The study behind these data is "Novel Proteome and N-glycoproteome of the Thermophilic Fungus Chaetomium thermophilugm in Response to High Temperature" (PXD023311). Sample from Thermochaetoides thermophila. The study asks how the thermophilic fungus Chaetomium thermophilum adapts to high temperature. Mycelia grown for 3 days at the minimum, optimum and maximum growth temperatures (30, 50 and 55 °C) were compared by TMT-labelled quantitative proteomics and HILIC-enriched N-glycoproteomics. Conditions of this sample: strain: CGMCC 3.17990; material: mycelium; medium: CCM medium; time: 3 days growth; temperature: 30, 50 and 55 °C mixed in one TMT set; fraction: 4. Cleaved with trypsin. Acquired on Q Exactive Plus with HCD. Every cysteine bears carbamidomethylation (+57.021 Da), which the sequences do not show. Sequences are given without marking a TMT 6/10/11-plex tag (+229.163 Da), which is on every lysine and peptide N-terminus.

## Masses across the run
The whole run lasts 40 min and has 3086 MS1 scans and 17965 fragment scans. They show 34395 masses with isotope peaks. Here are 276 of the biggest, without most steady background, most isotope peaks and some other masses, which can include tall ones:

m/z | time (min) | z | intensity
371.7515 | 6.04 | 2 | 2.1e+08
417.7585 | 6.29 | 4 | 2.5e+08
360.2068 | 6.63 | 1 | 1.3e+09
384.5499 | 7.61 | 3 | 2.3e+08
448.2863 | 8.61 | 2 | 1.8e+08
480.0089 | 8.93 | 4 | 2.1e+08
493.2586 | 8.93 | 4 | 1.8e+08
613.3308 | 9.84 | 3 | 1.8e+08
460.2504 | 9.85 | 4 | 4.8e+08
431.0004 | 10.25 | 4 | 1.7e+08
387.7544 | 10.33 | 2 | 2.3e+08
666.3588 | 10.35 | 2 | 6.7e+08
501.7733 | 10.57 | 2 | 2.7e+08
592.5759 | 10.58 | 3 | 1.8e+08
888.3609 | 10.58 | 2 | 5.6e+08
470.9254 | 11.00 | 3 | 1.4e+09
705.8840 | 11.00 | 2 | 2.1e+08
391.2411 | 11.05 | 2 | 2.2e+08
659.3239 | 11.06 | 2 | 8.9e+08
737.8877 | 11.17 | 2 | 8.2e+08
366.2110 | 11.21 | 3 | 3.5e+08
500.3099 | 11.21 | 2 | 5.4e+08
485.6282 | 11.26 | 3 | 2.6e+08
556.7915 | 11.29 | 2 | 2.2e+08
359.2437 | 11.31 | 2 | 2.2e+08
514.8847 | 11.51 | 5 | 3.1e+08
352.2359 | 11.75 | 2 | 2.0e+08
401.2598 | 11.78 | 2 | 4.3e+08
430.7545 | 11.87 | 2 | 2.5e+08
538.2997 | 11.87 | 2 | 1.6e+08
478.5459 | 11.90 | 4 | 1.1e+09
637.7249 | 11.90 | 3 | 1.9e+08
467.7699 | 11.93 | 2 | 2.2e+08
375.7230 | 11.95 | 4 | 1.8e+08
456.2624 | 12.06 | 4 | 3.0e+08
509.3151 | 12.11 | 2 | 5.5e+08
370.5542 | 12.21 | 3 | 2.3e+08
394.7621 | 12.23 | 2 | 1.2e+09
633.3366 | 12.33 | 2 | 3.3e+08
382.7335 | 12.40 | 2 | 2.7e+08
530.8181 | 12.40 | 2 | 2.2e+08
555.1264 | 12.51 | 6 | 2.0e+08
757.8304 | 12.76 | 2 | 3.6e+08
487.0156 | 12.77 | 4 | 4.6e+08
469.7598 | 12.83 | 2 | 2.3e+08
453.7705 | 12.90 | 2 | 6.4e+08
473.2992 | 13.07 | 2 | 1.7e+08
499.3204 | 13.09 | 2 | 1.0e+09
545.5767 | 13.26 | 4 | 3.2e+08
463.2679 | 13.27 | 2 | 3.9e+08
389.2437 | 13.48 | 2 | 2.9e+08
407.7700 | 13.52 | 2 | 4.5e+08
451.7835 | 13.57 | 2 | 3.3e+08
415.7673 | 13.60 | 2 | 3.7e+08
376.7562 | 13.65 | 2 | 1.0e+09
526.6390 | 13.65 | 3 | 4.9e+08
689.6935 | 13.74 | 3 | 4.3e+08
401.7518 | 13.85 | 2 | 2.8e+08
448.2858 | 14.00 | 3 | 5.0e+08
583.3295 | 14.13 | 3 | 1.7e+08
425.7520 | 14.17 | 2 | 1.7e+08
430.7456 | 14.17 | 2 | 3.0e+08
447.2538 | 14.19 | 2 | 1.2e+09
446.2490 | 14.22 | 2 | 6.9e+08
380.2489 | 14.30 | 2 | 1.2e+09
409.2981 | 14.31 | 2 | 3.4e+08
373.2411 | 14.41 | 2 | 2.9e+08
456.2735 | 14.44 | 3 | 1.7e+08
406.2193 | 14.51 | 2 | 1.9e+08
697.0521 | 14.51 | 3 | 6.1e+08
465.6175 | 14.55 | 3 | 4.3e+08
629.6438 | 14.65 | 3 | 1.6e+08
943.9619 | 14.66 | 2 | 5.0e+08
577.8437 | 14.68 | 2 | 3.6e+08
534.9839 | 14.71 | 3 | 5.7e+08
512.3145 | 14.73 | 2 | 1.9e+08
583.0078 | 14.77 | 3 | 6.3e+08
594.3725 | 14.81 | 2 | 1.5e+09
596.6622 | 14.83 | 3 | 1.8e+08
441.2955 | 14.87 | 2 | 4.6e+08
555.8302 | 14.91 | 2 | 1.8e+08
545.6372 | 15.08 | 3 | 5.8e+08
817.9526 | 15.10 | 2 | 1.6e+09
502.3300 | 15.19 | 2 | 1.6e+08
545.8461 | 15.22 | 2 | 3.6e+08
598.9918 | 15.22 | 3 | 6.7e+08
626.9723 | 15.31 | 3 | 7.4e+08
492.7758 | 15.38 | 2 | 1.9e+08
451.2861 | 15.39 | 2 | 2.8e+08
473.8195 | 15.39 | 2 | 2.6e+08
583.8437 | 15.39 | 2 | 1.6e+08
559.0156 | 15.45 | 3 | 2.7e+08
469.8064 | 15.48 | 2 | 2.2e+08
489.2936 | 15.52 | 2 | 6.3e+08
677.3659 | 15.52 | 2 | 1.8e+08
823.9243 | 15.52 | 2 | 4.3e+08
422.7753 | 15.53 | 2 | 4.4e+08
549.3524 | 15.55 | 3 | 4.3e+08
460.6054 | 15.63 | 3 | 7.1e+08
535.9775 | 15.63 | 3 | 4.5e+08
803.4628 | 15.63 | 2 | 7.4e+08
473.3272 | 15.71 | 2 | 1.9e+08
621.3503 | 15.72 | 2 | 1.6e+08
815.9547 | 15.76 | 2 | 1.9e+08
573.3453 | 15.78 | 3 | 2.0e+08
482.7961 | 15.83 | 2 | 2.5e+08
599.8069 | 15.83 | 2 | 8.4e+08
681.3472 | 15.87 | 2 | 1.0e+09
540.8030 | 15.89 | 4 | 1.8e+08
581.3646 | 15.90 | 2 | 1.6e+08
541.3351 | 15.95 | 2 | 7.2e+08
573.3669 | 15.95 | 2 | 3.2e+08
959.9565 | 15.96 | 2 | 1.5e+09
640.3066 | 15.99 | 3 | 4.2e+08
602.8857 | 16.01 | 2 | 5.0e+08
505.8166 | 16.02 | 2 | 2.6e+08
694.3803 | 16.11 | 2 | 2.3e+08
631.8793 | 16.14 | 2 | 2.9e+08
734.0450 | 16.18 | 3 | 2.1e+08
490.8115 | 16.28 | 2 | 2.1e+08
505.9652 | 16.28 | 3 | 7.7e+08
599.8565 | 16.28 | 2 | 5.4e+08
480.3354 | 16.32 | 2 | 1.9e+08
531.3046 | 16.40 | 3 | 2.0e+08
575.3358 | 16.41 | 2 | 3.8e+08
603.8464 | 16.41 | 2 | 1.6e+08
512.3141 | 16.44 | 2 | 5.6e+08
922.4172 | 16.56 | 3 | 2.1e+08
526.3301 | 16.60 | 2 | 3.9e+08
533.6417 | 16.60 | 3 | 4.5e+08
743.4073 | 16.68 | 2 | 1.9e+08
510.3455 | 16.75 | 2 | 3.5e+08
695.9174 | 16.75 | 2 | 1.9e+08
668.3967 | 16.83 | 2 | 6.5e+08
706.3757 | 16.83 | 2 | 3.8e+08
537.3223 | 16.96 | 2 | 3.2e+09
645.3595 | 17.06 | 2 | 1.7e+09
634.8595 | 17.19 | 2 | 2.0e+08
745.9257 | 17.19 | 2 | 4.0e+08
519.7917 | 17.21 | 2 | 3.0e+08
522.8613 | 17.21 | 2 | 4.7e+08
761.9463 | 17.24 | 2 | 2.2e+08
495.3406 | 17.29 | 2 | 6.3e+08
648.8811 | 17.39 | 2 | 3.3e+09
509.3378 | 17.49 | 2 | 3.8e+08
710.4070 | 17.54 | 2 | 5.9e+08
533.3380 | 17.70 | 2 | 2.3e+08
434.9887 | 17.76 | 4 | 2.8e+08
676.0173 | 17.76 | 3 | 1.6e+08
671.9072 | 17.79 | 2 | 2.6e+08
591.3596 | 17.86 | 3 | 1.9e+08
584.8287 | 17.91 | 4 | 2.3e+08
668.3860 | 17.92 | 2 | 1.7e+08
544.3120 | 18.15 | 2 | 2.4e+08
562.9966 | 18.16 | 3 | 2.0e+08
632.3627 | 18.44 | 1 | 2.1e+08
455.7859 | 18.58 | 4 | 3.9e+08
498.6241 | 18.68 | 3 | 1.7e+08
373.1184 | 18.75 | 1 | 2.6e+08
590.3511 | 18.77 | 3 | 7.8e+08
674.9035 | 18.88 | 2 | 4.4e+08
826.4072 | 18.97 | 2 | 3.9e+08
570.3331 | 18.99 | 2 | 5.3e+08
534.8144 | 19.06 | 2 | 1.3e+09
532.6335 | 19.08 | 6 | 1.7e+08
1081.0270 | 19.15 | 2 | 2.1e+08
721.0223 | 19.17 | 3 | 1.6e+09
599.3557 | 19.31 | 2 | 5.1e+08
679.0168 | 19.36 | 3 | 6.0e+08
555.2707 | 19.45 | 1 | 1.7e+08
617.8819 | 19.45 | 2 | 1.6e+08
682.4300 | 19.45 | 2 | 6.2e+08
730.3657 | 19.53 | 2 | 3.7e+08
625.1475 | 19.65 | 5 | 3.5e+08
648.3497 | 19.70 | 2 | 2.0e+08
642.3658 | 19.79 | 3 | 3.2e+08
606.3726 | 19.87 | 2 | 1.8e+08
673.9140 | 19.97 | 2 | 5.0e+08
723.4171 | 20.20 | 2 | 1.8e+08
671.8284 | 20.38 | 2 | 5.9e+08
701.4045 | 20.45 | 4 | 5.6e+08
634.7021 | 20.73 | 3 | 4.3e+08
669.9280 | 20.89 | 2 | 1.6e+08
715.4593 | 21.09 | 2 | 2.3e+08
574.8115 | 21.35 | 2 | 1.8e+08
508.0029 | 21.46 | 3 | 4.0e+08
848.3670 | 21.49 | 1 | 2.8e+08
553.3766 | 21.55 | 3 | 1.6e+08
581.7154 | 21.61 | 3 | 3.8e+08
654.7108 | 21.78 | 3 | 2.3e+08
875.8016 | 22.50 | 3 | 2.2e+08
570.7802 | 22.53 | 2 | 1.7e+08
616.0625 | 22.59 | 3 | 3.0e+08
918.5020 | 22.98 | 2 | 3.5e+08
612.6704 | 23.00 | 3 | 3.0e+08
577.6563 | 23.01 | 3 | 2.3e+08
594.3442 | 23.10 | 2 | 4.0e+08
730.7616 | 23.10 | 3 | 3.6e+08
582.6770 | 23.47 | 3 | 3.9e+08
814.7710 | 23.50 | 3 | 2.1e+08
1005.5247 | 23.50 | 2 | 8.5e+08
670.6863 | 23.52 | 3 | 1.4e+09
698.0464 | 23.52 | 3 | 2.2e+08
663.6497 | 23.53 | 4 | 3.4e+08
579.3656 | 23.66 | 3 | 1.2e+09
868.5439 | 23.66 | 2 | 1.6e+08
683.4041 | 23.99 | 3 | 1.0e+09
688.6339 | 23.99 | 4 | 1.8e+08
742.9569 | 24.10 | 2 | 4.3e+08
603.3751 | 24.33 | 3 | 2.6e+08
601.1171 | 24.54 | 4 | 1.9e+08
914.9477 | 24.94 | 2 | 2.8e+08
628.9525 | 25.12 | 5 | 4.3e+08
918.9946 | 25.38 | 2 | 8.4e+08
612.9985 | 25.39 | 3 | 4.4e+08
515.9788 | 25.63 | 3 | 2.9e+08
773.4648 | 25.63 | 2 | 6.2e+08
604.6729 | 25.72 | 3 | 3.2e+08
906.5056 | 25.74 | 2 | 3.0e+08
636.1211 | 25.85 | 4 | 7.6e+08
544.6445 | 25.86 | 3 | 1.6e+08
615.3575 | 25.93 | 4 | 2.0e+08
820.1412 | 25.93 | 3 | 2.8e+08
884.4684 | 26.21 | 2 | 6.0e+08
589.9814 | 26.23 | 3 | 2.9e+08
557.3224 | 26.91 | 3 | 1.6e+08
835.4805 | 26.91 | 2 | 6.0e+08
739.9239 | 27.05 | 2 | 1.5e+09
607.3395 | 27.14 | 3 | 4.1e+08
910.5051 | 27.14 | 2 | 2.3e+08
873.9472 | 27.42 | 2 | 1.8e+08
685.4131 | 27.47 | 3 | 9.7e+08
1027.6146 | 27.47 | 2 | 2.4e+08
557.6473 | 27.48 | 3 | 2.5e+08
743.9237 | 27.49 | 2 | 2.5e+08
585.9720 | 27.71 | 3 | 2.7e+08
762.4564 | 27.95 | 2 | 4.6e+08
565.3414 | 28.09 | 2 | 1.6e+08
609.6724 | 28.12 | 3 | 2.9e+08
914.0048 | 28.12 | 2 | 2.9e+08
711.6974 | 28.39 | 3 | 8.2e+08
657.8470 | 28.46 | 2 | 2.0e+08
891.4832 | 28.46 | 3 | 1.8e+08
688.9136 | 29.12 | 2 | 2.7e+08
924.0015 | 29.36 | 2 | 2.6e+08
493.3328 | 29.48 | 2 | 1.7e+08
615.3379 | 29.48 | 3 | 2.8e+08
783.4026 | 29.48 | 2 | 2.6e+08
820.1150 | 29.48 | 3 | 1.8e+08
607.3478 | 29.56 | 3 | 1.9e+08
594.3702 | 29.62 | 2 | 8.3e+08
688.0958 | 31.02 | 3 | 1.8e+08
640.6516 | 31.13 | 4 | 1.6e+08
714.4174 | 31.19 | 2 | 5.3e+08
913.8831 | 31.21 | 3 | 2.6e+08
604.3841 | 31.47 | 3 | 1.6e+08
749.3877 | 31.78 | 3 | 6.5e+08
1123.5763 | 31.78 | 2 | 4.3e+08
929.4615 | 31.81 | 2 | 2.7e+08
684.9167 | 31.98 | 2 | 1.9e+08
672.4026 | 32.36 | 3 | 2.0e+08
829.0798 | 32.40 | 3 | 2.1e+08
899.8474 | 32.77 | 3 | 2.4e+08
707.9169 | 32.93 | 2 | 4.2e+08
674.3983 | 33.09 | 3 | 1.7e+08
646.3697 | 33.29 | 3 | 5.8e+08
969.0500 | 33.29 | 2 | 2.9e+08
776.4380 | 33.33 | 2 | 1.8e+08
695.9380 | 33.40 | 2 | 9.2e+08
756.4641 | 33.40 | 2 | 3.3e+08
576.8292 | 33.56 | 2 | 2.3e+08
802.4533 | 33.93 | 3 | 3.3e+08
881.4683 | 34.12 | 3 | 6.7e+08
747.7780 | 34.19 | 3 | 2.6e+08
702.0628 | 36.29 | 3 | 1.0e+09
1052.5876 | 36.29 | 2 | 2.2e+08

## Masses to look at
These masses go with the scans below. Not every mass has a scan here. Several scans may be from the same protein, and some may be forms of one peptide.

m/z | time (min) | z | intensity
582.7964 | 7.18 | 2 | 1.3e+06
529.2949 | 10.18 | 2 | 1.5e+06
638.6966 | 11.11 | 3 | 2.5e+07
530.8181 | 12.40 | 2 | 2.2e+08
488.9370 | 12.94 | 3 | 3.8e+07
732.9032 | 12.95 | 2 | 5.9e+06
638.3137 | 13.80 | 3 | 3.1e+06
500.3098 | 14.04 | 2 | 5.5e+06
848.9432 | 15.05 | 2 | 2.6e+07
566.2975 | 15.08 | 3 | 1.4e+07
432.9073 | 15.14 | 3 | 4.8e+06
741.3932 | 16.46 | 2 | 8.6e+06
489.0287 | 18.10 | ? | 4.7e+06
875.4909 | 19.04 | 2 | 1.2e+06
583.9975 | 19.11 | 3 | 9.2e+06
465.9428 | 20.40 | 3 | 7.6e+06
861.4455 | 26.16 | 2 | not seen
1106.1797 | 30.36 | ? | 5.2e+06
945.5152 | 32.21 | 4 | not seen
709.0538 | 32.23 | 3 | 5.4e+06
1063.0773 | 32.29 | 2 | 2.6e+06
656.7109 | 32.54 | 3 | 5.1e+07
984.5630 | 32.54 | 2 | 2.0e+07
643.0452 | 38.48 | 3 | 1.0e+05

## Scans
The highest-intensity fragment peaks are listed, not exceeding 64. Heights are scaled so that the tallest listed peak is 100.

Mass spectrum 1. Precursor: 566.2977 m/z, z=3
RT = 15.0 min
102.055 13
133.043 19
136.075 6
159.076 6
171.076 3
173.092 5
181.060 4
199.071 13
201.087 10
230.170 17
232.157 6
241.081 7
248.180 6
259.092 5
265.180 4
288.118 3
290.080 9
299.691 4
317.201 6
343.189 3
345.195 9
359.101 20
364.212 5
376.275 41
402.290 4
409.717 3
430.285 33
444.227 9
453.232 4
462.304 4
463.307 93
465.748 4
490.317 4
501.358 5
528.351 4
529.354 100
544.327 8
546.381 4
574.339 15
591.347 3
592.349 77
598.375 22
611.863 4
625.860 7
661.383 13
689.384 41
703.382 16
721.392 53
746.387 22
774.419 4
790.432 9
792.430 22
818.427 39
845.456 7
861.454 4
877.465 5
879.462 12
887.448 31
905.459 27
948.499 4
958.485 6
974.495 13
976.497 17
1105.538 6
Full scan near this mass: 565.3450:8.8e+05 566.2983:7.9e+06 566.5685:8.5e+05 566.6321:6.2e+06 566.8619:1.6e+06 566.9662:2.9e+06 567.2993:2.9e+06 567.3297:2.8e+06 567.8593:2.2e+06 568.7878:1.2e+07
What it could be:
#1 SIVCESAEESK (confidence 99%)
Annotated peaks:
y1+: 376.28
y2+: 463.31
y2++: 232.16
y3+: 592.35
y4+: 721.39
y5+: 792.43
y6+: 879.46
b1+: 317.20
b2+: 430.29
b3+: 529.35
b4+: 689.38
b5+: 818.43
b6+: 905.46
b7+: 976.50
b8+: 1105.54
y3-H2O+: 574.34
y4-H2O+: 703.38
y5-H2O+: 774.42
y6-H2O+: 861.45
b6-H2O+: 887.45
b7-H2O+: 958.49
a2+: 402.29
a3+: 501.36
a5+: 790.43
a6+: 877.47
a7+: 948.50
int(SA): 159.08
int(AE-CO): 173.09
int(AE): 201.09
int(EE-H2O): 241.08
int(EE): 259.09
int(ESA): 288.12
int(CE): 290.08
immonium E: 102.06
immonium C(cam): 133.04
intact tag: 230.17

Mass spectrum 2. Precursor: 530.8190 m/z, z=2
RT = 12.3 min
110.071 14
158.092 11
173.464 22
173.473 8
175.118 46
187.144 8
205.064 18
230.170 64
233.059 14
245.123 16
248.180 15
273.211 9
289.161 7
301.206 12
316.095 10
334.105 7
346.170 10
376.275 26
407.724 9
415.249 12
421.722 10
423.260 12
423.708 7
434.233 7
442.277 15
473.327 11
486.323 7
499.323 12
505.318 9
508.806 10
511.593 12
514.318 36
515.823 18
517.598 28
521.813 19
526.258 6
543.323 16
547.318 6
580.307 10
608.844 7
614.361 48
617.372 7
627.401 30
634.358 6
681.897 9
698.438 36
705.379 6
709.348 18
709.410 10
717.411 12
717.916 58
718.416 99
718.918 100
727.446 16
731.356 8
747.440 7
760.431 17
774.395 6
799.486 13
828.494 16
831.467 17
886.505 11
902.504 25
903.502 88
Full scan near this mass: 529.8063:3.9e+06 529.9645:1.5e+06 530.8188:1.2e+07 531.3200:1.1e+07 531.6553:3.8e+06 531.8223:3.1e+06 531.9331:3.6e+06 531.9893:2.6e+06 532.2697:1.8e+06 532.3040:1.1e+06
What it could be:
#1 ANVLATSR (confidence 99%)
Annotated peaks:
y1+: 175.12
y4+: 434.23
y5+: 547.32
y7+: 760.43
b1+: 301.21
b2+: 415.25
b3+: 514.32
b4+: 627.40
b5+: 698.44
b6+: 799.49
y1-NH3+: 158.09
y2-NH3+: 245.12
y3-NH3+: 346.17
a1+: 273.21
a3+: 486.32
prec-H2O++: 521.81
intact tag: 230.17

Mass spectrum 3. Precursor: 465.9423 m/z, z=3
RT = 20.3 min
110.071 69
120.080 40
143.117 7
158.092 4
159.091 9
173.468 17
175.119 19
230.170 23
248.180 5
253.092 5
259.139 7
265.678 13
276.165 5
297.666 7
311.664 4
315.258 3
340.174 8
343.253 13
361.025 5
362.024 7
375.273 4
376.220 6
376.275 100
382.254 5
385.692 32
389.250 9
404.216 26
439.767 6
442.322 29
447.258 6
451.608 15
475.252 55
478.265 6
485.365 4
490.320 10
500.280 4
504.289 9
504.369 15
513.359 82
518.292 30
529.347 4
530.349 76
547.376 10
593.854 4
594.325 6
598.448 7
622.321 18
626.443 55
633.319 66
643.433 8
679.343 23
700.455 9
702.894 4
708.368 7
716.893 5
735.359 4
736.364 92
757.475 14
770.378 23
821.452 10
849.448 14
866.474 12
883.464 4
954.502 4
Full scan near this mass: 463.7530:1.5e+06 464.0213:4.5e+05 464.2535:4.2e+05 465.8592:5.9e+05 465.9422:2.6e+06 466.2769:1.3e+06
What it could be:
#1 LVALHDELTR (confidence 99%)
Annotated peaks:
y1+: 175.12
y2+: 276.17
y3+: 389.25
y4+: 518.29
y5+: 633.32
y6+: 770.38
y6++: 385.69
y7+: 883.46
y8+: 954.50
b1+: 343.25
b2+: 442.32
b3+: 513.36
b4+: 626.44
b5++: 382.25
b6++: 439.77
b7++: 504.29
y1-NH3+: 158.09
y2-NH3+: 259.14
y4-H2O+: 500.28
a1+: 315.26
a3+: 485.37
a4+: 598.45
int(HD): 253.09
immonium H: 110.07
intact tag: 230.17

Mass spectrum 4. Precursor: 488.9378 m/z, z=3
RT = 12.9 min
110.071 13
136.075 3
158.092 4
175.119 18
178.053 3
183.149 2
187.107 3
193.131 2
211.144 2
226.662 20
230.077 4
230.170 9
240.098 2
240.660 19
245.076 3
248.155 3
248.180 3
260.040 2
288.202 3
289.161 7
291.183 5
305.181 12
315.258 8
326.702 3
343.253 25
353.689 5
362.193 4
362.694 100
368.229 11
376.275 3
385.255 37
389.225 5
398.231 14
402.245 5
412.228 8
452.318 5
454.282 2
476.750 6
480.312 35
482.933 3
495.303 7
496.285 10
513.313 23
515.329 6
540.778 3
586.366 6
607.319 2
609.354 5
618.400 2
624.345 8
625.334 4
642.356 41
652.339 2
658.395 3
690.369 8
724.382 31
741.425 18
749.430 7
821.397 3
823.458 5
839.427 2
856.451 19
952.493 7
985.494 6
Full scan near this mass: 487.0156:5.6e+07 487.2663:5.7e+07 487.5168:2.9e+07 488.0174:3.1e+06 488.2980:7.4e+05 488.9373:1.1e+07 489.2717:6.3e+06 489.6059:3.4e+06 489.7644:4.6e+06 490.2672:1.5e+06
What it could be:
#1 IHEDVEQPLR (confidence 99%)
Annotated peaks:
y1+: 175.12
y2+: 288.20
y3+: 385.26
y3++: 193.13
y4+: 513.31
y5+: 642.36
y6+: 741.43
y7+: 856.45
y8+: 985.49
b1+: 343.25
b2+: 480.31
b2++: 240.66
b3+: 609.35
b3++: 305.18
b4+: 724.38
b4++: 362.69
b5+: 823.46
b5++: 412.23
b6+: 952.49
b6++: 476.75
b7++: 540.78
y1-NH3+: 158.09
y3-NH3+: 368.23
y4-H2O+: 495.30
y4-NH3+: 496.29
y5-H2O+: 624.35
y5-NH3+: 625.33
y7-NH3+: 839.43
b4-H2O++: 353.69
a1+: 315.26
a2+: 452.32
prec-H2O+++: 482.93
int(PL-CO): 183.15
int(PL): 211.14
int(ED): 245.08
immonium H: 110.07
intact tag: 230.17

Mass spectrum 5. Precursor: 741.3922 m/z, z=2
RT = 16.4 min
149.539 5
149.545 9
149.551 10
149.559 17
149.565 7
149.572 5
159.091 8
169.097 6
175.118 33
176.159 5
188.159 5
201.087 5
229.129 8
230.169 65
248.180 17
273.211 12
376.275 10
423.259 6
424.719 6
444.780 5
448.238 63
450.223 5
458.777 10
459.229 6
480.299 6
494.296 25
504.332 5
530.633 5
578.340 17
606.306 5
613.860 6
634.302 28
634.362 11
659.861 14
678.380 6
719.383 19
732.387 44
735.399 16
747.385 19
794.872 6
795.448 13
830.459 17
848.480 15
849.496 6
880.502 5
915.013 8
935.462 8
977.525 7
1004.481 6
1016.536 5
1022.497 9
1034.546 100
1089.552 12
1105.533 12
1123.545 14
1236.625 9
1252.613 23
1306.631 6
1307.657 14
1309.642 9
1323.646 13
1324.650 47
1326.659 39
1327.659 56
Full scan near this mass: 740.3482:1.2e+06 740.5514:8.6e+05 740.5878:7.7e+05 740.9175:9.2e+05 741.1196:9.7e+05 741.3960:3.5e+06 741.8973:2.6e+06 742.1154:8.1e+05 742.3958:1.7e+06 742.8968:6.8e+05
What it could be:
#1 W(+31.99)GEITSSTLAR (confidence 90%)
Annotated peaks:
y1+: 175.12
y7+: 735.40
y8+: 848.48
y9+: 977.53
y10+: 1034.55
b1+: 448.24
b3+: 634.30
b4+: 747.39
b6+: 935.46
b7+: 1022.50
b8+: 1123.55
b9+: 1236.63
b10+: 1307.66
y2-NH3+: 229.13
y10-H2O+: 1016.54
b7-H2O+: 1004.48
b8-H2O+: 1105.53
a3+: 606.31
prec-H2O++: 732.39
immonium W: 159.09
intact tag: 230.17

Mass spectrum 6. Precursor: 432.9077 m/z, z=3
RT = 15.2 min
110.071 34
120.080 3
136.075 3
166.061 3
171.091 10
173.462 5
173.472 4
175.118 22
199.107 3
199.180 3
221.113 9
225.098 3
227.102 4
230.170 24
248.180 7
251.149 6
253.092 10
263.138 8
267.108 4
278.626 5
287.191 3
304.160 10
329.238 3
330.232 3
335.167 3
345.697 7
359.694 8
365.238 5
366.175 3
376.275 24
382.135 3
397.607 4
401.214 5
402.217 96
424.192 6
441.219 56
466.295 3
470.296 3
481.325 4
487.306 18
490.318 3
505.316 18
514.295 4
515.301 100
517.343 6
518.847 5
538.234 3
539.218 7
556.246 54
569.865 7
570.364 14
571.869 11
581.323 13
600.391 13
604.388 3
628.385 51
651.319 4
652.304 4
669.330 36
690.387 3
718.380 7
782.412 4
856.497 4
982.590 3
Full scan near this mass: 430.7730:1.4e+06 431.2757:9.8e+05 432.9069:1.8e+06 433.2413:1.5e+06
What it could be:
#1 GDLLIDHER (confidence 99%)
Annotated peaks:
y1+: 175.12
y2+: 304.16
y3+: 441.22
y3++: 221.11
y4+: 556.25
y4++: 278.63
y5+: 669.33
y5++: 335.17
y6+: 782.41
b1+: 287.19
b2+: 402.22
b3+: 515.30
b4+: 628.39
b6+: 856.50
y3-NH3+: 424.19
y4-H2O+: 538.23
y4-NH3+: 539.22
y5-H2O+: 651.32
y5-NH3+: 652.30
a3+: 487.31
a4+: 600.39
int(DH-CO): 225.10
int(DH): 253.09
int(HE): 267.11
int(IDH): 366.18
int(DHE): 382.14
immonium H: 110.07
intact tag: 230.17

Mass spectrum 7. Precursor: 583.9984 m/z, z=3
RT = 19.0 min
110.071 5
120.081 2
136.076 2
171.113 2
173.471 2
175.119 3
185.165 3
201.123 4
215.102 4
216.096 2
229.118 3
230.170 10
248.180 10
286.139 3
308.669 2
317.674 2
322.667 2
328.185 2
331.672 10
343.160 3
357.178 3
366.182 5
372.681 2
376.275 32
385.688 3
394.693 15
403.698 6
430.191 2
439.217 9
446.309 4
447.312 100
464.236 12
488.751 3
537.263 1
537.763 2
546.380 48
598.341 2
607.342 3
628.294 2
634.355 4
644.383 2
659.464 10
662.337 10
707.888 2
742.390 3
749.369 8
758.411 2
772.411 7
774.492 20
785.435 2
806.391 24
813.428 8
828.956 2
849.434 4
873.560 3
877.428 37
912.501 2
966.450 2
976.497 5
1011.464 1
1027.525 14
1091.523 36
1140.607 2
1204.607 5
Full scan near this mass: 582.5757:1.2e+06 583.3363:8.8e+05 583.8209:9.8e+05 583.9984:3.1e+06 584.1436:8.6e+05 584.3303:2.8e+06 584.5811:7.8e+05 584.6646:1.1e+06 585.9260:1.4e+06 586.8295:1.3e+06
What it could be:
#1 SM(+15.99)PTSGAVDLVAK (confidence 99%)
Annotated peaks:
y1+: 376.28
y2+: 447.31
y3+: 546.38
y4+: 659.46
y5+: 774.49
y6+: 873.56
b2+: 464.24
b4+: 662.34
b5+: 749.37
b6+: 806.39
b7+: 877.43
b8+: 976.50
b9+: 1091.52
b10+: 1204.61
b4-CH4SO+: 598.34
b6-CH4SO+: 742.39
b7-CH4SO+: 813.43
b8-CH4SO+: 912.50
b9-CH4SO+: 1027.53
b10-CH4SO+: 1140.61
a7+: 849.43
int(AV): 171.11
int(DL-CO): 201.12
int(VD): 215.10
int(SGA): 216.10
int(DL): 229.12
int(PTS): 286.14
int(VDL): 328.19
int(PTSG): 343.16
intact tag: 230.17

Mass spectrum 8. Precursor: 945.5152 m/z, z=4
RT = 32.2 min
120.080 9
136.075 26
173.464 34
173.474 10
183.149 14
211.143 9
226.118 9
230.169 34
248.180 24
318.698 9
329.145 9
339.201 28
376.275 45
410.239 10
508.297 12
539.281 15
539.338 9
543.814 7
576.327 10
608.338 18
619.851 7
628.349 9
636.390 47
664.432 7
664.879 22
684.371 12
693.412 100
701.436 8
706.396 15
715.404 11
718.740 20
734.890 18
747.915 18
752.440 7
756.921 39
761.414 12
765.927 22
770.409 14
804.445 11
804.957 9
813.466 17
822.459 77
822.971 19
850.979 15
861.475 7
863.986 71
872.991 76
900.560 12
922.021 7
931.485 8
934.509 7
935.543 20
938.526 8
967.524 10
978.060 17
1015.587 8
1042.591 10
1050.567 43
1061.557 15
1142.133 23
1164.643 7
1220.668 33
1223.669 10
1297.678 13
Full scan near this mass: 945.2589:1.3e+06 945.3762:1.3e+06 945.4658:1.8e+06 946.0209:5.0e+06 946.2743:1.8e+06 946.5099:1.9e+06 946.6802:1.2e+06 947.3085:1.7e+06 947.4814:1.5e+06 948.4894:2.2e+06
What it could be:
#1 LHLAHVN(+0.98)AELTTLTPIQAEYLGLDIEGPYK (confidence 99%)
Annotated peaks:
y1+: 376.28
y2+: 539.34
y3+: 636.39
y3++: 318.70
y4+: 693.41
y5+: 822.46
y6+: 935.54
y7+: 1050.57
y9+: 1220.67
b4+: 664.43
b6+: 900.56
b7+: 1015.59
b7++: 508.30
b7+++: 339.20
b8++: 543.81
b9++: 608.34
b10++: 664.88
b11++: 715.40
b12++: 765.93
b14++: 872.99
b16++: 978.06
b18+++: 718.74
b19++: 1142.13
b20++: 1223.67
y5-H2O+: 804.45
b11-H2O++: 706.40
b12-H2O++: 756.92
b13-H2O++: 813.47
b14-H2O++: 863.99
int(PI-CO): 183.15
int(PI): 211.14
int(QAE): 329.15
int(PIQA): 410.24
int(PIQAE): 539.28
immonium Y: 136.08
intact tag: 230.17

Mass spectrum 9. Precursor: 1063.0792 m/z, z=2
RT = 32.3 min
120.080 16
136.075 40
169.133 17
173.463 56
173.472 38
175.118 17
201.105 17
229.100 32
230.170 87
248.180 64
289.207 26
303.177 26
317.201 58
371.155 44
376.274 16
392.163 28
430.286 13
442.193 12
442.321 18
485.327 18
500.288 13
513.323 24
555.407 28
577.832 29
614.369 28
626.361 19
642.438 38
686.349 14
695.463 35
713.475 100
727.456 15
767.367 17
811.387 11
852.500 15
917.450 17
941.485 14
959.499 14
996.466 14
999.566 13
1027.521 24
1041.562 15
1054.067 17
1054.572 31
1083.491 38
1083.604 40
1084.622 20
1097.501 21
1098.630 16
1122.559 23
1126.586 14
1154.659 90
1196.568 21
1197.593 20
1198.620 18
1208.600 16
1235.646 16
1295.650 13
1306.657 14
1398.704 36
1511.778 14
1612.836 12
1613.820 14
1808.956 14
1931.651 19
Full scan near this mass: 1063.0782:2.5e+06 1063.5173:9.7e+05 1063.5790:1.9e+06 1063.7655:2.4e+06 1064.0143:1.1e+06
What it could be:
#1 SPVTLSNAVFIATYEGAR (confidence 99%)
Annotated peaks:
y1+: 175.12
y3+: 303.18
y7+: 767.37
y9+: 1027.52
y10+: 1126.59
y13+: 1398.70
y14+: 1511.78
y15+: 1612.84
y17+: 1808.96
b1+: 317.20
b3+: 513.32
b4+: 614.37
b5+: 727.46
b8+: 999.57
b9+: 1098.63
a1+: 289.21
a3+: 485.33
prec-H2O++: 1054.07
prec-NH3++: 1054.57
immonium F: 120.08
immonium Y: 136.08
intact tag: 230.17

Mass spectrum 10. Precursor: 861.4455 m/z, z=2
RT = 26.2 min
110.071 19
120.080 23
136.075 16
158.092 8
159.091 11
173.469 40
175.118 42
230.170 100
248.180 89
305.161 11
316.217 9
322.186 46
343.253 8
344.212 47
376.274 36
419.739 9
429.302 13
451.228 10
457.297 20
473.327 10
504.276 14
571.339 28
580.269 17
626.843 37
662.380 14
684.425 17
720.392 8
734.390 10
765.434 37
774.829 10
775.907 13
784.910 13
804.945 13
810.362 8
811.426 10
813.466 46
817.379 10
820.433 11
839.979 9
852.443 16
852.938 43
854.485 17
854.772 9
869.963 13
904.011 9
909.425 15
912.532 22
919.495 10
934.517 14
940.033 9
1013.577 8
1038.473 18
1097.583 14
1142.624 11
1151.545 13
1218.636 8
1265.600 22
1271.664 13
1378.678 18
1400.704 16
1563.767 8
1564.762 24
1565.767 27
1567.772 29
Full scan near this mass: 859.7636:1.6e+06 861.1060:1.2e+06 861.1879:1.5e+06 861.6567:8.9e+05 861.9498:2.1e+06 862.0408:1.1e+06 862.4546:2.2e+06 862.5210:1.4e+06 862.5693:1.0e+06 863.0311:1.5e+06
What it could be:
#1 NINLEVTEEEFR (confidence 99%)
Annotated peaks:
y1+: 175.12
y2+: 322.19
y3+: 451.23
y4+: 580.27
y6+: 810.36
y7+: 909.43
y8+: 1038.47
y9+: 1151.55
y10+: 1265.60
y11+: 1378.68
b1+: 344.21
b2+: 457.30
b3+: 571.34
b4+: 684.43
b5+: 813.47
b6+: 912.53
b7+: 1013.58
b8+: 1142.62
b9+: 1271.66
b10+: 1400.70
y1-NH3+: 158.09
y2-NH3+: 305.16
a1+: 316.22
a2+: 429.30
prec-H2O++: 852.44
prec-NH3++: 852.94
immonium F: 120.08
intact tag: 230.17

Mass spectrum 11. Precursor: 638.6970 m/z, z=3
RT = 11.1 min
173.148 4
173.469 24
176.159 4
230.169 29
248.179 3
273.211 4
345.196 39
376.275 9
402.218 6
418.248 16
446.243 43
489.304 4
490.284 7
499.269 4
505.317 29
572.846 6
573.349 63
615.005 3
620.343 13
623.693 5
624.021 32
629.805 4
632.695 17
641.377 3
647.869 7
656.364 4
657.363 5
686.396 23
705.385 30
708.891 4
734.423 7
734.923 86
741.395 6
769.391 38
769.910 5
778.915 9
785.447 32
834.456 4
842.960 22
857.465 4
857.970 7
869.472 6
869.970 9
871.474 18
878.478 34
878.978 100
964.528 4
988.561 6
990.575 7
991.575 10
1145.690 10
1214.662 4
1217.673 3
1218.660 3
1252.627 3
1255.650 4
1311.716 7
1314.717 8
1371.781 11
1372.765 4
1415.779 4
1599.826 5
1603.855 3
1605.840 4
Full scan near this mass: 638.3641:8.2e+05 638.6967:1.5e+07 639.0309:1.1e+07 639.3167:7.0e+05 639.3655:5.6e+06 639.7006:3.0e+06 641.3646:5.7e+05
What it could be:
#1 DTPPEPAKDEK (confidence 99%)
Annotated peaks:
y1+: 376.28
y2+: 505.32
y3+: 620.34
y4++: 489.30
y6+: 1145.69
y6++: 573.35
y8+: 1371.78
y8++: 686.40
y9++: 734.92
y9+++: 490.28
y10++: 785.45
b1+: 345.20
b2+: 446.24
b5+: 769.39
b8++: 647.87
b9++: 705.39
b10++: 769.91
a2+: 418.25
a5+: 741.40
prec-H2O+++: 632.70
int(PAKD): 641.38
intact tag: 230.17

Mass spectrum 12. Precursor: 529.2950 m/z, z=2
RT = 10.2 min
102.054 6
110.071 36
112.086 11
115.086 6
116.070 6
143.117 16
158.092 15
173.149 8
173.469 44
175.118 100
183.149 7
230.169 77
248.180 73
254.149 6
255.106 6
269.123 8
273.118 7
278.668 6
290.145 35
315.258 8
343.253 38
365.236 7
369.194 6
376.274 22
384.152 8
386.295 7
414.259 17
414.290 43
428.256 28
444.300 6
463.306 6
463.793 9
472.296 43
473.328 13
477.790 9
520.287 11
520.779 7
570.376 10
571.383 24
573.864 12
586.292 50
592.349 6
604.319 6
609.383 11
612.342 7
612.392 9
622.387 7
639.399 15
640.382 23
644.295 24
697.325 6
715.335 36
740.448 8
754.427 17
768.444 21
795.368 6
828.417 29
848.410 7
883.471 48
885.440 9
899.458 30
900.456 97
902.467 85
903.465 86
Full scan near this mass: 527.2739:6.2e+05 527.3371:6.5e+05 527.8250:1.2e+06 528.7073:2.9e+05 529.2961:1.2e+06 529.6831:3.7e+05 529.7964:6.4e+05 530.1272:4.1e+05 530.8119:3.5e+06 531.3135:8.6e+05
What it could be:
#1 LEPANER (confidence 90%)
Annotated peaks:
y1+: 175.12
y5+: 586.29
y6+: 715.34
b1+: 343.25
b2+: 472.30
b4+: 640.38
b5+: 754.43
b6+: 883.47
y1-NH3+: 158.09
y6-H2O+: 697.33
a1+: 315.26
a2+: 444.30
a4+: 612.39
prec-H2O++: 520.29
prec-NH3++: 520.78
immonium E: 102.05
immonium R-NH3: 112.09
intact tag: 230.17

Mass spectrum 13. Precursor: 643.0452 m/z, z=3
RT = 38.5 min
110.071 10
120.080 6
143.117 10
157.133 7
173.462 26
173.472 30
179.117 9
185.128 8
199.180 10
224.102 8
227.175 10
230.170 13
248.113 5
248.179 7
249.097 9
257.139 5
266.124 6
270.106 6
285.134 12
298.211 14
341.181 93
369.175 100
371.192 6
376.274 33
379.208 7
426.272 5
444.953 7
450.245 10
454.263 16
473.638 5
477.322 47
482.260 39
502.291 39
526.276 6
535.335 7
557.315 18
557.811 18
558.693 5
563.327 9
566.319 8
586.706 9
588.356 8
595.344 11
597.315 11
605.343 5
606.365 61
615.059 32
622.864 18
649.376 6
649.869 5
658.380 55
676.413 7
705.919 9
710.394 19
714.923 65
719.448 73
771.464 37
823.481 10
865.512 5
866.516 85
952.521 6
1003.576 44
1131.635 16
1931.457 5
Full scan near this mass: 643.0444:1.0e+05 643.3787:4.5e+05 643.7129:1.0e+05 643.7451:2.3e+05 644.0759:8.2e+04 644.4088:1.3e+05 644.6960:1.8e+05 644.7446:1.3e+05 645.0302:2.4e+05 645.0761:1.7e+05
What it could be: no reliable match

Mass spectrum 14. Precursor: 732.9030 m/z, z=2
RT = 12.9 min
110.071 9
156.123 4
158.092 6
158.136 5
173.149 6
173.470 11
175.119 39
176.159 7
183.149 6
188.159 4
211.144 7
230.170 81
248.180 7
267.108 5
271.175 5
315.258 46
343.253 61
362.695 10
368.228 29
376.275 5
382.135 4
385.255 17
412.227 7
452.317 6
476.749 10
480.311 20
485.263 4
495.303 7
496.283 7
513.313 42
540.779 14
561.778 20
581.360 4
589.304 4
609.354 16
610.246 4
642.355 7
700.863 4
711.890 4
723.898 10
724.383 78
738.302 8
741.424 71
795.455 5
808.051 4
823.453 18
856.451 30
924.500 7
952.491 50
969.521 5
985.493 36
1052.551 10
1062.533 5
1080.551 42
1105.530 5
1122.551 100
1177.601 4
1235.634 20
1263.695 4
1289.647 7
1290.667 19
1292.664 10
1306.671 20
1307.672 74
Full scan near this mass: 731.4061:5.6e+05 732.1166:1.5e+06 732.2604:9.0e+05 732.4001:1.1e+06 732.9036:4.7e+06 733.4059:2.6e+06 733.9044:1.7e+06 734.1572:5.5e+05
The same neutral mass as scan 4, in a different charge state and at about the same time. The peaks in common include that scan's b7++, y1+, y3+, y4+, y5+, y6+, y7+ and y8+.
What it could be:
#1 IHEDVEQPLR (confidence 99%)
Annotated peaks:
y1+: 175.12
y3+: 385.26
y4+: 513.31
y5+: 642.36
y6+: 741.42
y7+: 856.45
y8+: 985.49
y9+: 1122.55
y9++: 561.78
b1+: 343.25
b2+: 480.31
b3+: 609.35
b4+: 724.38
b5+: 823.45
b5++: 412.23
b6+: 952.49
b6++: 476.75
b7+: 1080.55
b7++: 540.78
b8+: 1177.60
b8++: 589.30
y1-NH3+: 158.09
y2-NH3+: 271.18
y3-NH3+: 368.23
y4-H2O+: 495.30
y4-NH3+: 496.28
y9-NH3+: 1105.53
b7-H2O+: 1062.53
a1+: 315.26
a2+: 452.32
a3+: 581.36
a5+: 795.46
a6+: 924.50
a7+: 1052.55
prec-H2O++: 723.90
int(PL-CO): 183.15
int(PL): 211.14
int(HE): 267.11
int(HED): 382.14
immonium H: 110.07
intact tag: 230.17

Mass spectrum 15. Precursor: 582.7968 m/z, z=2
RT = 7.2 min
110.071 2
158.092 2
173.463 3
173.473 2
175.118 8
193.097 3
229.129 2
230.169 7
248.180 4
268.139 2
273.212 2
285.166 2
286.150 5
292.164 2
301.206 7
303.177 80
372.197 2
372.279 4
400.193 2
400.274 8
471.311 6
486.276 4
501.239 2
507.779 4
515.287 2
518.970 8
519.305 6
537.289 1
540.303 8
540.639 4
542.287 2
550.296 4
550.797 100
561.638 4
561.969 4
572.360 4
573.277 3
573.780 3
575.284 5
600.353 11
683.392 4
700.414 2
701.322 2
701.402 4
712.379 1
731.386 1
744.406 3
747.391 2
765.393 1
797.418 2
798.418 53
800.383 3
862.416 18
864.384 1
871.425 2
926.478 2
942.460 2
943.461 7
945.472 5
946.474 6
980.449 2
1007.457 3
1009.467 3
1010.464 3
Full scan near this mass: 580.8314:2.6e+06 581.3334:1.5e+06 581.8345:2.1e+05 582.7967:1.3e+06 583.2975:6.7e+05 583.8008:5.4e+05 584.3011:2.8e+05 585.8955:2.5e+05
What it could be:
#1 AVAEM(+15.99)N(+0.98)QR (confidence 99%)
Annotated peaks:
y1+: 175.12
y2+: 303.18
y7+: 864.38
b1+: 301.21
b2+: 400.27
b3+: 471.31
b4+: 600.35
b5+: 747.39
b6+: 862.42
y1-NH3+: 158.09
y2-H2O+: 285.17
y2-NH3+: 286.15
y3-H2O+: 400.19
y4-CH4SO+: 501.24
y6-CH4SO+: 701.32
y7-CH4SO+: 800.38
b5-CH4SO+: 683.39
b6-CH4SO+: 798.42
b7-CH4SO+: 926.48
a1+: 273.21
a2+: 372.28
a4+: 572.36
prec-CH4SO++: 550.80
intact tag: 230.17

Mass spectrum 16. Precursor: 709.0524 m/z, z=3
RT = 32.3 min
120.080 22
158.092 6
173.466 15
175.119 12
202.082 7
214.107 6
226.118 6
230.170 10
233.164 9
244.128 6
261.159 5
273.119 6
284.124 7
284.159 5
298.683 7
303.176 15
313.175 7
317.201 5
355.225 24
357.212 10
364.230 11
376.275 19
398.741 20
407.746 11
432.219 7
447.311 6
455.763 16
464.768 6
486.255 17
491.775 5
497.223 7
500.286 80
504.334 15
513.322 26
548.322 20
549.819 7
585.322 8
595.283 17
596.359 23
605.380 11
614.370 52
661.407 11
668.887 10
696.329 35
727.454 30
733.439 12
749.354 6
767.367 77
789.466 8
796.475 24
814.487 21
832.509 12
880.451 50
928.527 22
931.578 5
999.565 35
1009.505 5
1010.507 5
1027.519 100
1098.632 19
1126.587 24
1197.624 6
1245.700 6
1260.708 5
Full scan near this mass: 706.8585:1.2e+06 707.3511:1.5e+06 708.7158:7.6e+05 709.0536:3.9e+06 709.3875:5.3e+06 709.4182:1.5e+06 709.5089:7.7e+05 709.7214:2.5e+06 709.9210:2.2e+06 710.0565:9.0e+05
Same neutral mass as scan 9, in a different charge state and at about the same time. The peaks in common include that scan's b5+, b8+, b9+, y1+, y3+, y7+, y9+ and y10+.
What it could be:
#1 SPVTLSNAVFIATYEGAR (confidence 99%)
Annotated peaks:
y1+: 175.12
y3+: 303.18
y4+: 432.22
y5+: 595.28
y6+: 696.33
y7+: 767.37
y8+: 880.45
y9+: 1027.52
y10+: 1126.59
y11+: 1197.62
b1+: 317.20
b3+: 513.32
b4+: 614.37
b5+: 727.45
b6+: 814.49
b7+: 928.53
b8+: 999.57
b9+: 1098.63
b10+: 1245.70
y1-NH3+: 158.09
y7-H2O+: 749.35
y9-H2O+: 1009.51
b4-H2O+: 596.36
b6-H2O+: 796.48
int(SN): 202.08
int(FI-CO): 233.16
int(FI): 261.16
int(SNA): 273.12
immonium F: 120.08
intact tag: 230.17
y9-H2O+ isotope: 1010.51

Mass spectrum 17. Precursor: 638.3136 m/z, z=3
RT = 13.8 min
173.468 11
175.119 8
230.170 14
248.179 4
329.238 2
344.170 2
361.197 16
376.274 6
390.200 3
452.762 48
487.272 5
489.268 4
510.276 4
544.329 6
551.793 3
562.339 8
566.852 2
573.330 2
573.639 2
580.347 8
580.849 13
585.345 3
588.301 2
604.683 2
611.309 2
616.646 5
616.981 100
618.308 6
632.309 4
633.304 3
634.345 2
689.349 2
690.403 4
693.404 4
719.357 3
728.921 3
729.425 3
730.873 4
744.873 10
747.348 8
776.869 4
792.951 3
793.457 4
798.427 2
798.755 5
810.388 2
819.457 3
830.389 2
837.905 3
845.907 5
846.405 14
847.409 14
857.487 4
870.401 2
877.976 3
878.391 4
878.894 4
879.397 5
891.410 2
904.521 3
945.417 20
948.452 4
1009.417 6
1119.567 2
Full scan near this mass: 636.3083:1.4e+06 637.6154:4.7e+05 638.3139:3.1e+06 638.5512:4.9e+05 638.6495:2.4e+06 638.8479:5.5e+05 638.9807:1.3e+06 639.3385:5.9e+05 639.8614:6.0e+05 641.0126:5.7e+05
What it could be:
#1 CVEEM(+15.99)N(+0.98)GKEWR (confidence 99%)
Annotated peaks:
y1+: 175.12
y2+: 361.20
y5+: 904.52
y5++: 452.76
y6++: 510.28
b1+: 390.20
b2+: 489.27
b3+: 618.31
b4+: 747.35
b6+: 1009.42
b9++: 776.87
y2-NH3+: 344.17
b5-CH4SO+: 830.39
b6-CH4SO+: 945.42
a4+: 719.36
prec-CH4SO+++: 616.98
prec-H2O+++: 632.31
int(GKE): 544.33
intact tag: 230.17

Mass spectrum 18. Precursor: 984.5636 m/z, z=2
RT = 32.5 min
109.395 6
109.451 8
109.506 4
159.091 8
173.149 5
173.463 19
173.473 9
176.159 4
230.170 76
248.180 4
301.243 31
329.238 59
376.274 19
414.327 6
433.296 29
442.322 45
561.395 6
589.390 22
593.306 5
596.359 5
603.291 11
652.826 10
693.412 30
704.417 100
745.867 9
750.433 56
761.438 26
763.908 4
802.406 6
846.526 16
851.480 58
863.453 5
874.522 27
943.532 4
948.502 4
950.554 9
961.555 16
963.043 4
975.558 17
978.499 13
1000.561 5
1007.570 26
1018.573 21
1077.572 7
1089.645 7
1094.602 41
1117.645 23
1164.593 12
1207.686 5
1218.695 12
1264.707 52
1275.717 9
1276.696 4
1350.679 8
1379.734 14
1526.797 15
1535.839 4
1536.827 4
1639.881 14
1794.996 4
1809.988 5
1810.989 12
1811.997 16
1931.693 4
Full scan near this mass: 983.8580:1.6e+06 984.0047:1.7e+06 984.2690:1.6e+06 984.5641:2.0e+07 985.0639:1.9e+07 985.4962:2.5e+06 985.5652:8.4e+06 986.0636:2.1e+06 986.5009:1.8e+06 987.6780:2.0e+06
What it could be:
#1 VLFDGLSGVTGPYGK (confidence 99%)
Annotated peaks:
y1+: 376.27
y2+: 433.30
y3+: 596.36
y4+: 693.41
y5+: 750.43
y6+: 851.48
y7+: 950.55
y8+: 1007.57
y9+: 1094.60
y10+: 1207.69
y11+: 1264.71
y12+: 1379.73
y13+: 1526.80
y13++: 763.91
y14+: 1639.88
b1+: 329.24
b2+: 442.32
b3+: 589.39
b4+: 704.42
b5+: 761.44
b6+: 874.52
b7+: 961.56
b8+: 1018.57
b9+: 1117.65
b10+: 1218.70
b11+: 1275.72
b13+: 1535.84
y9-NH3+: 1077.57
b8-H2O+: 1000.56
a1+: 301.24
a2+: 414.33
a3+: 561.40
a6+: 846.53
a9+: 1089.65
prec-H2O++: 975.56
intact tag: 230.17

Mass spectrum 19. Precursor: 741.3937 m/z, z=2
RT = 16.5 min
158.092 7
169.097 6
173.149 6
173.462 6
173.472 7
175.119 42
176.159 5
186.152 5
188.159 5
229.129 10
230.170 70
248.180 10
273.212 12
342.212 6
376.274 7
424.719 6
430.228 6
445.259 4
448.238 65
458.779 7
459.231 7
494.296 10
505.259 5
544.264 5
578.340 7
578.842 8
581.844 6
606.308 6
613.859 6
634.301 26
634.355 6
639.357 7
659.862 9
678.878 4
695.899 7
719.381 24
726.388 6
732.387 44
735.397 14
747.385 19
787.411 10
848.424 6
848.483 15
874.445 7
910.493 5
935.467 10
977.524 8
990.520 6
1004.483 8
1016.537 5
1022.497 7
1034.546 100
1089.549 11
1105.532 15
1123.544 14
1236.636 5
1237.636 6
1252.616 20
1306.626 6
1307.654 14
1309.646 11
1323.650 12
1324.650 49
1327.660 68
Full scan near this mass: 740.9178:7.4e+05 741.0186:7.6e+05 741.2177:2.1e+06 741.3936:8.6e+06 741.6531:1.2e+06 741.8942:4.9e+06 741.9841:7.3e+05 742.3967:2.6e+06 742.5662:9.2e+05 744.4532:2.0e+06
The same precursor as scan 5 and at about the same time. Shared peaks include that scan's b8+, b9+, b10+, y1+, y7+, y8+, y9+ and y10+.
What it could be:
#1 W(+31.99)GEITSSTLAR (confidence 90%)
Annotated peaks:
y1+: 175.12
y6+: 634.36
y7+: 735.40
y8+: 848.48
y9+: 977.52
y10+: 1034.55
b1+: 448.24
b2+: 505.26
b3+: 634.30
b4+: 747.39
b6+: 935.47
b7+: 1022.50
b8+: 1123.54
b9+: 1236.64
b10+: 1307.65
y1-NH3+: 158.09
y2-NH3+: 229.13
y3-NH3+: 342.21
y10-H2O+: 1016.54
b7-H2O+: 1004.48
b8-H2O+: 1105.53
a3+: 606.31
prec-H2O++: 732.39
intact tag: 230.17
b9+ isotope: 1237.64

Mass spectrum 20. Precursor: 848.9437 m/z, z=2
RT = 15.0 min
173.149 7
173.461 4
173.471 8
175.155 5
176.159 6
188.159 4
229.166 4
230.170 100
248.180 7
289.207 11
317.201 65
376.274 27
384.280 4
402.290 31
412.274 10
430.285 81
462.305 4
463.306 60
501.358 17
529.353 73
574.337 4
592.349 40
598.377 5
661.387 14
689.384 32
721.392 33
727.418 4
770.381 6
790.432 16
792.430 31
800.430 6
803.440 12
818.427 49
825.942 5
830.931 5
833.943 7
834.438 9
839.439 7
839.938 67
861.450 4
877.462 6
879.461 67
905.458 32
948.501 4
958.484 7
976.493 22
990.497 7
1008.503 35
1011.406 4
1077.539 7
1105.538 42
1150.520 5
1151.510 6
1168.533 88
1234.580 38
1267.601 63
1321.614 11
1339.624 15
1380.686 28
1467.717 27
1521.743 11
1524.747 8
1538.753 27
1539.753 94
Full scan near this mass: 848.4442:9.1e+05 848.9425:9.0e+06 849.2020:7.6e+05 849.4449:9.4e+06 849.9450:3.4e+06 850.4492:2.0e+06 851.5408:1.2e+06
Same neutral mass as scan 1, in a different charge state and at about the same time. Recurring here: scan 1's b7+, b8+, y1+, y2+, y3+, y4+, y5+ and y6+.
What it could be:
#1 SIVCESAEESK (confidence 99%)
Annotated peaks:
y1+: 376.27
y2+: 463.31
y3+: 592.35
y4+: 721.39
y5+: 792.43
y6+: 879.46
y7+: 1008.50
y8+: 1168.53
y9+: 1267.60
y10+: 1380.69
b1+: 317.20
b2+: 430.29
b3+: 529.35
b4+: 689.38
b5+: 818.43
b6+: 905.46
b7+: 976.49
b8+: 1105.54
b9+: 1234.58
b10+: 1321.61
y3-H2O+: 574.34
y6-H2O+: 861.45
y7-H2O+: 990.50
y8-H2O+: 1150.52
y8-NH3+: 1151.51
b2-H2O+: 412.27
b7-H2O+: 958.48
a1+: 289.21
a2+: 402.29
a3+: 501.36
a4+: 661.39
a5+: 790.43
a6+: 877.46
a7+: 948.50
a8+: 1077.54
prec-H2O++: 839.94
intact tag: 230.17

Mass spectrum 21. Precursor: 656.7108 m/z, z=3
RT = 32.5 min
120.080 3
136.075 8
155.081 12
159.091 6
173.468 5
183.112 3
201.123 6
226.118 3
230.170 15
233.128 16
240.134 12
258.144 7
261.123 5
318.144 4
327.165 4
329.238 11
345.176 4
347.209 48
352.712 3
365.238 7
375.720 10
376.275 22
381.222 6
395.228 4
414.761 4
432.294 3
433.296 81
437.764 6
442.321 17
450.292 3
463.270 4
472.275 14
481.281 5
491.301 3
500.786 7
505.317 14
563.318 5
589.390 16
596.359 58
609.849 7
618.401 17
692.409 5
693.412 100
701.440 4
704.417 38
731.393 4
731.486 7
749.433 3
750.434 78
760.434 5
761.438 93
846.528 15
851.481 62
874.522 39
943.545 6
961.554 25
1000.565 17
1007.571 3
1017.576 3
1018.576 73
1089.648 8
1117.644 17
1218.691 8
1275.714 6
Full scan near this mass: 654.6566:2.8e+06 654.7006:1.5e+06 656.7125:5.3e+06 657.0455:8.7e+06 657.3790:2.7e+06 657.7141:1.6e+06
The same neutral mass as scan 18, at another charge and at about the same time. Recurring here: scan 18's b11+, y1+, y2+, y3+, y4+, y5+, y6+ and y8+.
What it could be:
#1 VLFDGLSGVTGPYGK (confidence 99%)
Annotated peaks:
y1+: 376.28
y2+: 433.30
y3+: 596.36
y4+: 693.41
y4++: 347.21
y5+: 750.43
y5++: 375.72
y6+: 851.48
y8+: 1007.57
b1+: 329.24
b2+: 442.32
b3+: 589.39
b4+: 704.42
b5+: 761.44
b6+: 874.52
b7+: 961.55
b8+: 1018.58
b9+: 1117.64
b10+: 1218.69
b11+: 1275.71
b7-H2O+: 943.55
b8-H2O+: 1000.57
a6+: 846.53
a9+: 1089.65
int(GP): 155.08
int(LS-H2O): 183.11
int(LS): 201.12
int(PY-CO): 233.13
int(GLS-H2O): 240.13
int(GLS): 258.14
int(PY): 261.12
int(GPY): 318.14
int(SGVT): 345.18
immonium F: 120.08
immonium Y: 136.08
intact tag: 230.17

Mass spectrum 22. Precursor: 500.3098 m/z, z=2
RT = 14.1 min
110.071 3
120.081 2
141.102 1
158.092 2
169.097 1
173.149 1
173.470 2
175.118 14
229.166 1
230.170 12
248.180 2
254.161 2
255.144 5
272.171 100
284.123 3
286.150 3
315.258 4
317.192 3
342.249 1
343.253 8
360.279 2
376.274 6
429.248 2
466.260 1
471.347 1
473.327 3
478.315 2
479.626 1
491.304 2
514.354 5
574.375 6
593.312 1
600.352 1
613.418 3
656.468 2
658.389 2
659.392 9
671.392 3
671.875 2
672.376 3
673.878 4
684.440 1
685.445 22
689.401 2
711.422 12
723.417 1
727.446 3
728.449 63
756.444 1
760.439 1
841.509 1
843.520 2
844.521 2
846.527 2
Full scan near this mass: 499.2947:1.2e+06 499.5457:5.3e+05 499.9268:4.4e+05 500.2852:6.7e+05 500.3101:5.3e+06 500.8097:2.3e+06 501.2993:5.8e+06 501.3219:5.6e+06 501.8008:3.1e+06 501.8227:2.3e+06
What it could be: unidentified

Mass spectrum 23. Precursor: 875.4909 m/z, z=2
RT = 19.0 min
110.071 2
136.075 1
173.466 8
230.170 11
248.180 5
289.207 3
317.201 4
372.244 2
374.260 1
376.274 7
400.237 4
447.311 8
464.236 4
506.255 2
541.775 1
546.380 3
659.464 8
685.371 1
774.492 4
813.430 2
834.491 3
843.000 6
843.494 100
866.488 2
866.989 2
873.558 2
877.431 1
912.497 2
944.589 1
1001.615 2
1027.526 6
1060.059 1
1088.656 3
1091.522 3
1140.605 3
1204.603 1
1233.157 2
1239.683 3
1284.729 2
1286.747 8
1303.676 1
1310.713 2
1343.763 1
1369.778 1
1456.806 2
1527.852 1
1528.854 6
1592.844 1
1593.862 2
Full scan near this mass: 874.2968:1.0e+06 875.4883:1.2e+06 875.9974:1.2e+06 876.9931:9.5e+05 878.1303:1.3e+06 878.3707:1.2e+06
The same neutral mass as scan 7, at another charge and at about the same time. The peaks in common include that scan's b9+, b10+, y1+, y2+, y3+, y4+, y5+ and y6+.
What it could be:
#1 SM(+15.99)PTSGAVDLVAK (confidence 99%)
Annotated peaks:
y1+: 376.27
y2+: 447.31
y3+: 546.38
y4+: 659.46
y5+: 774.49
y6+: 873.56
y7+: 944.59
y8+: 1001.62
y9+: 1088.66
y11+: 1286.75
b1+: 317.20
b2+: 464.24
b7+: 877.43
b9+: 1091.52
b10+: 1204.60
b11+: 1303.68
y12-CH4SO+: 1369.78
b2-CH4SO+: 400.24
b5-CH4SO+: 685.37
b7-CH4SO+: 813.43
b8-CH4SO+: 912.50
b9-CH4SO+: 1027.53
b10-CH4SO+: 1140.61
b12-CH4SO+: 1310.71
a1+: 289.21
prec-CH4SO++: 843.49
prec-H2O++: 866.49
intact tag: 230.17
prec-H2O++ isotope: 866.99

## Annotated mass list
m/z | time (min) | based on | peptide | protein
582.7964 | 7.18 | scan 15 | AVAEM(+15.99)N(+0.98)QR | Polyadenylate-binding protein (G0SAP2)
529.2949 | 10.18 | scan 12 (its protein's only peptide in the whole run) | LEPANER | Peptidase M20 dimerisation domain-containing protein (G0SAB1) (rests on one peptide)
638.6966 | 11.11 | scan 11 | DTPPEPAKDEK | Polyadenylate-binding protein (G0SAP2)
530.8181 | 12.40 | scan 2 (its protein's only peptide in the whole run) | ANVLATSR | 3-isopropylmalate dehydrogenase (G0S522) (rests on one peptide)
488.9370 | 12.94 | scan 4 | IHEDVEQPLR | Putative suppressor of profilin protein (G0S7K3)
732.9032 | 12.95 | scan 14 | IHEDVEQPLR | Putative suppressor of profilin protein (G0S7K3)
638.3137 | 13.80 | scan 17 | CVEEM(+15.99)N(+0.98)GKEWR | Polyadenylate-binding protein (G0SAP2)
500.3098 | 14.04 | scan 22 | not assigned | -
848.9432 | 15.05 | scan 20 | SIVCESAEESK | Aspartate aminotransferase (G0RYU4)
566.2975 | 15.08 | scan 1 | SIVCESAEESK | Aspartate aminotransferase (G0RYU4)
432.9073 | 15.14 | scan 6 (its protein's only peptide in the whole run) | GDLLIDHER | RNA binding protein (G0S1M4) (rests on one peptide)
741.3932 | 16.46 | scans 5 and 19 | W(+31.99)GEITSSTLAR | Polyadenylate-binding protein (G0SAP2)
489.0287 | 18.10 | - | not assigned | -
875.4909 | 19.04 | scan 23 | SM(+15.99)PTSGAVDLVAK | Phosphoglucomutase (G0S0K2)
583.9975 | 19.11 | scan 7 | SM(+15.99)PTSGAVDLVAK | Phosphoglucomutase (G0S0K2)
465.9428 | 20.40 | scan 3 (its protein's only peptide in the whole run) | LVALHDELTR | Mucoidy inhibitor-like protein (G0S473) (rests on one peptide)
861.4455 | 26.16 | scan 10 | NINLEVTEEEFR | Polyadenylate-binding protein (G0SAP2)
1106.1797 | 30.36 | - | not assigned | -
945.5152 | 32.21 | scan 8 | LHLAHVN(+0.98)AELTTLTPIQAEYLGLDIEGPYK | Adenosylhomocysteinase (G0S4M7)
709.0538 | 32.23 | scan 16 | SPVTLSNAVFIATYEGAR | Putative suppressor of profilin protein (G0S7K3)
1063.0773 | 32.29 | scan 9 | SPVTLSNAVFIATYEGAR | Putative suppressor of profilin protein (G0S7K3)
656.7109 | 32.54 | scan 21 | VLFDGLSGVTGPYGK | Phosphoglucomutase (G0S0K2)
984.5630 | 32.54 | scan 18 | VLFDGLSGVTGPYGK | Phosphoglucomutase (G0S0K2)
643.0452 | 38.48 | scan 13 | not assigned | -

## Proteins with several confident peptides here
- Scans 4, 9, 14 and 16: 2 peptides of Putative suppressor of profilin protein (CTHT_0036620, G0S7K3, Chaetomium thermophilum). These scans cover residues 103-112 and 721-738 of its 867 residues.
- Scans 5, 10, 11, 15, 17 and 19: 5 peptides of Polyadenylate-binding protein (CTHT_0042990, G0SAP2, Chaetomium thermophilum). These scans cover residues 255-266, 272-282, 305-315, 386-396 and 450-457 of its 777 residues.
- Scans 7, 18, 21 and 23: 2 peptides of Phosphoglucomutase (CTHT_0010310, G0S0K2, Chaetomium thermophilum). These scans cover residues 211-225 and 324-336 of its 554 residues.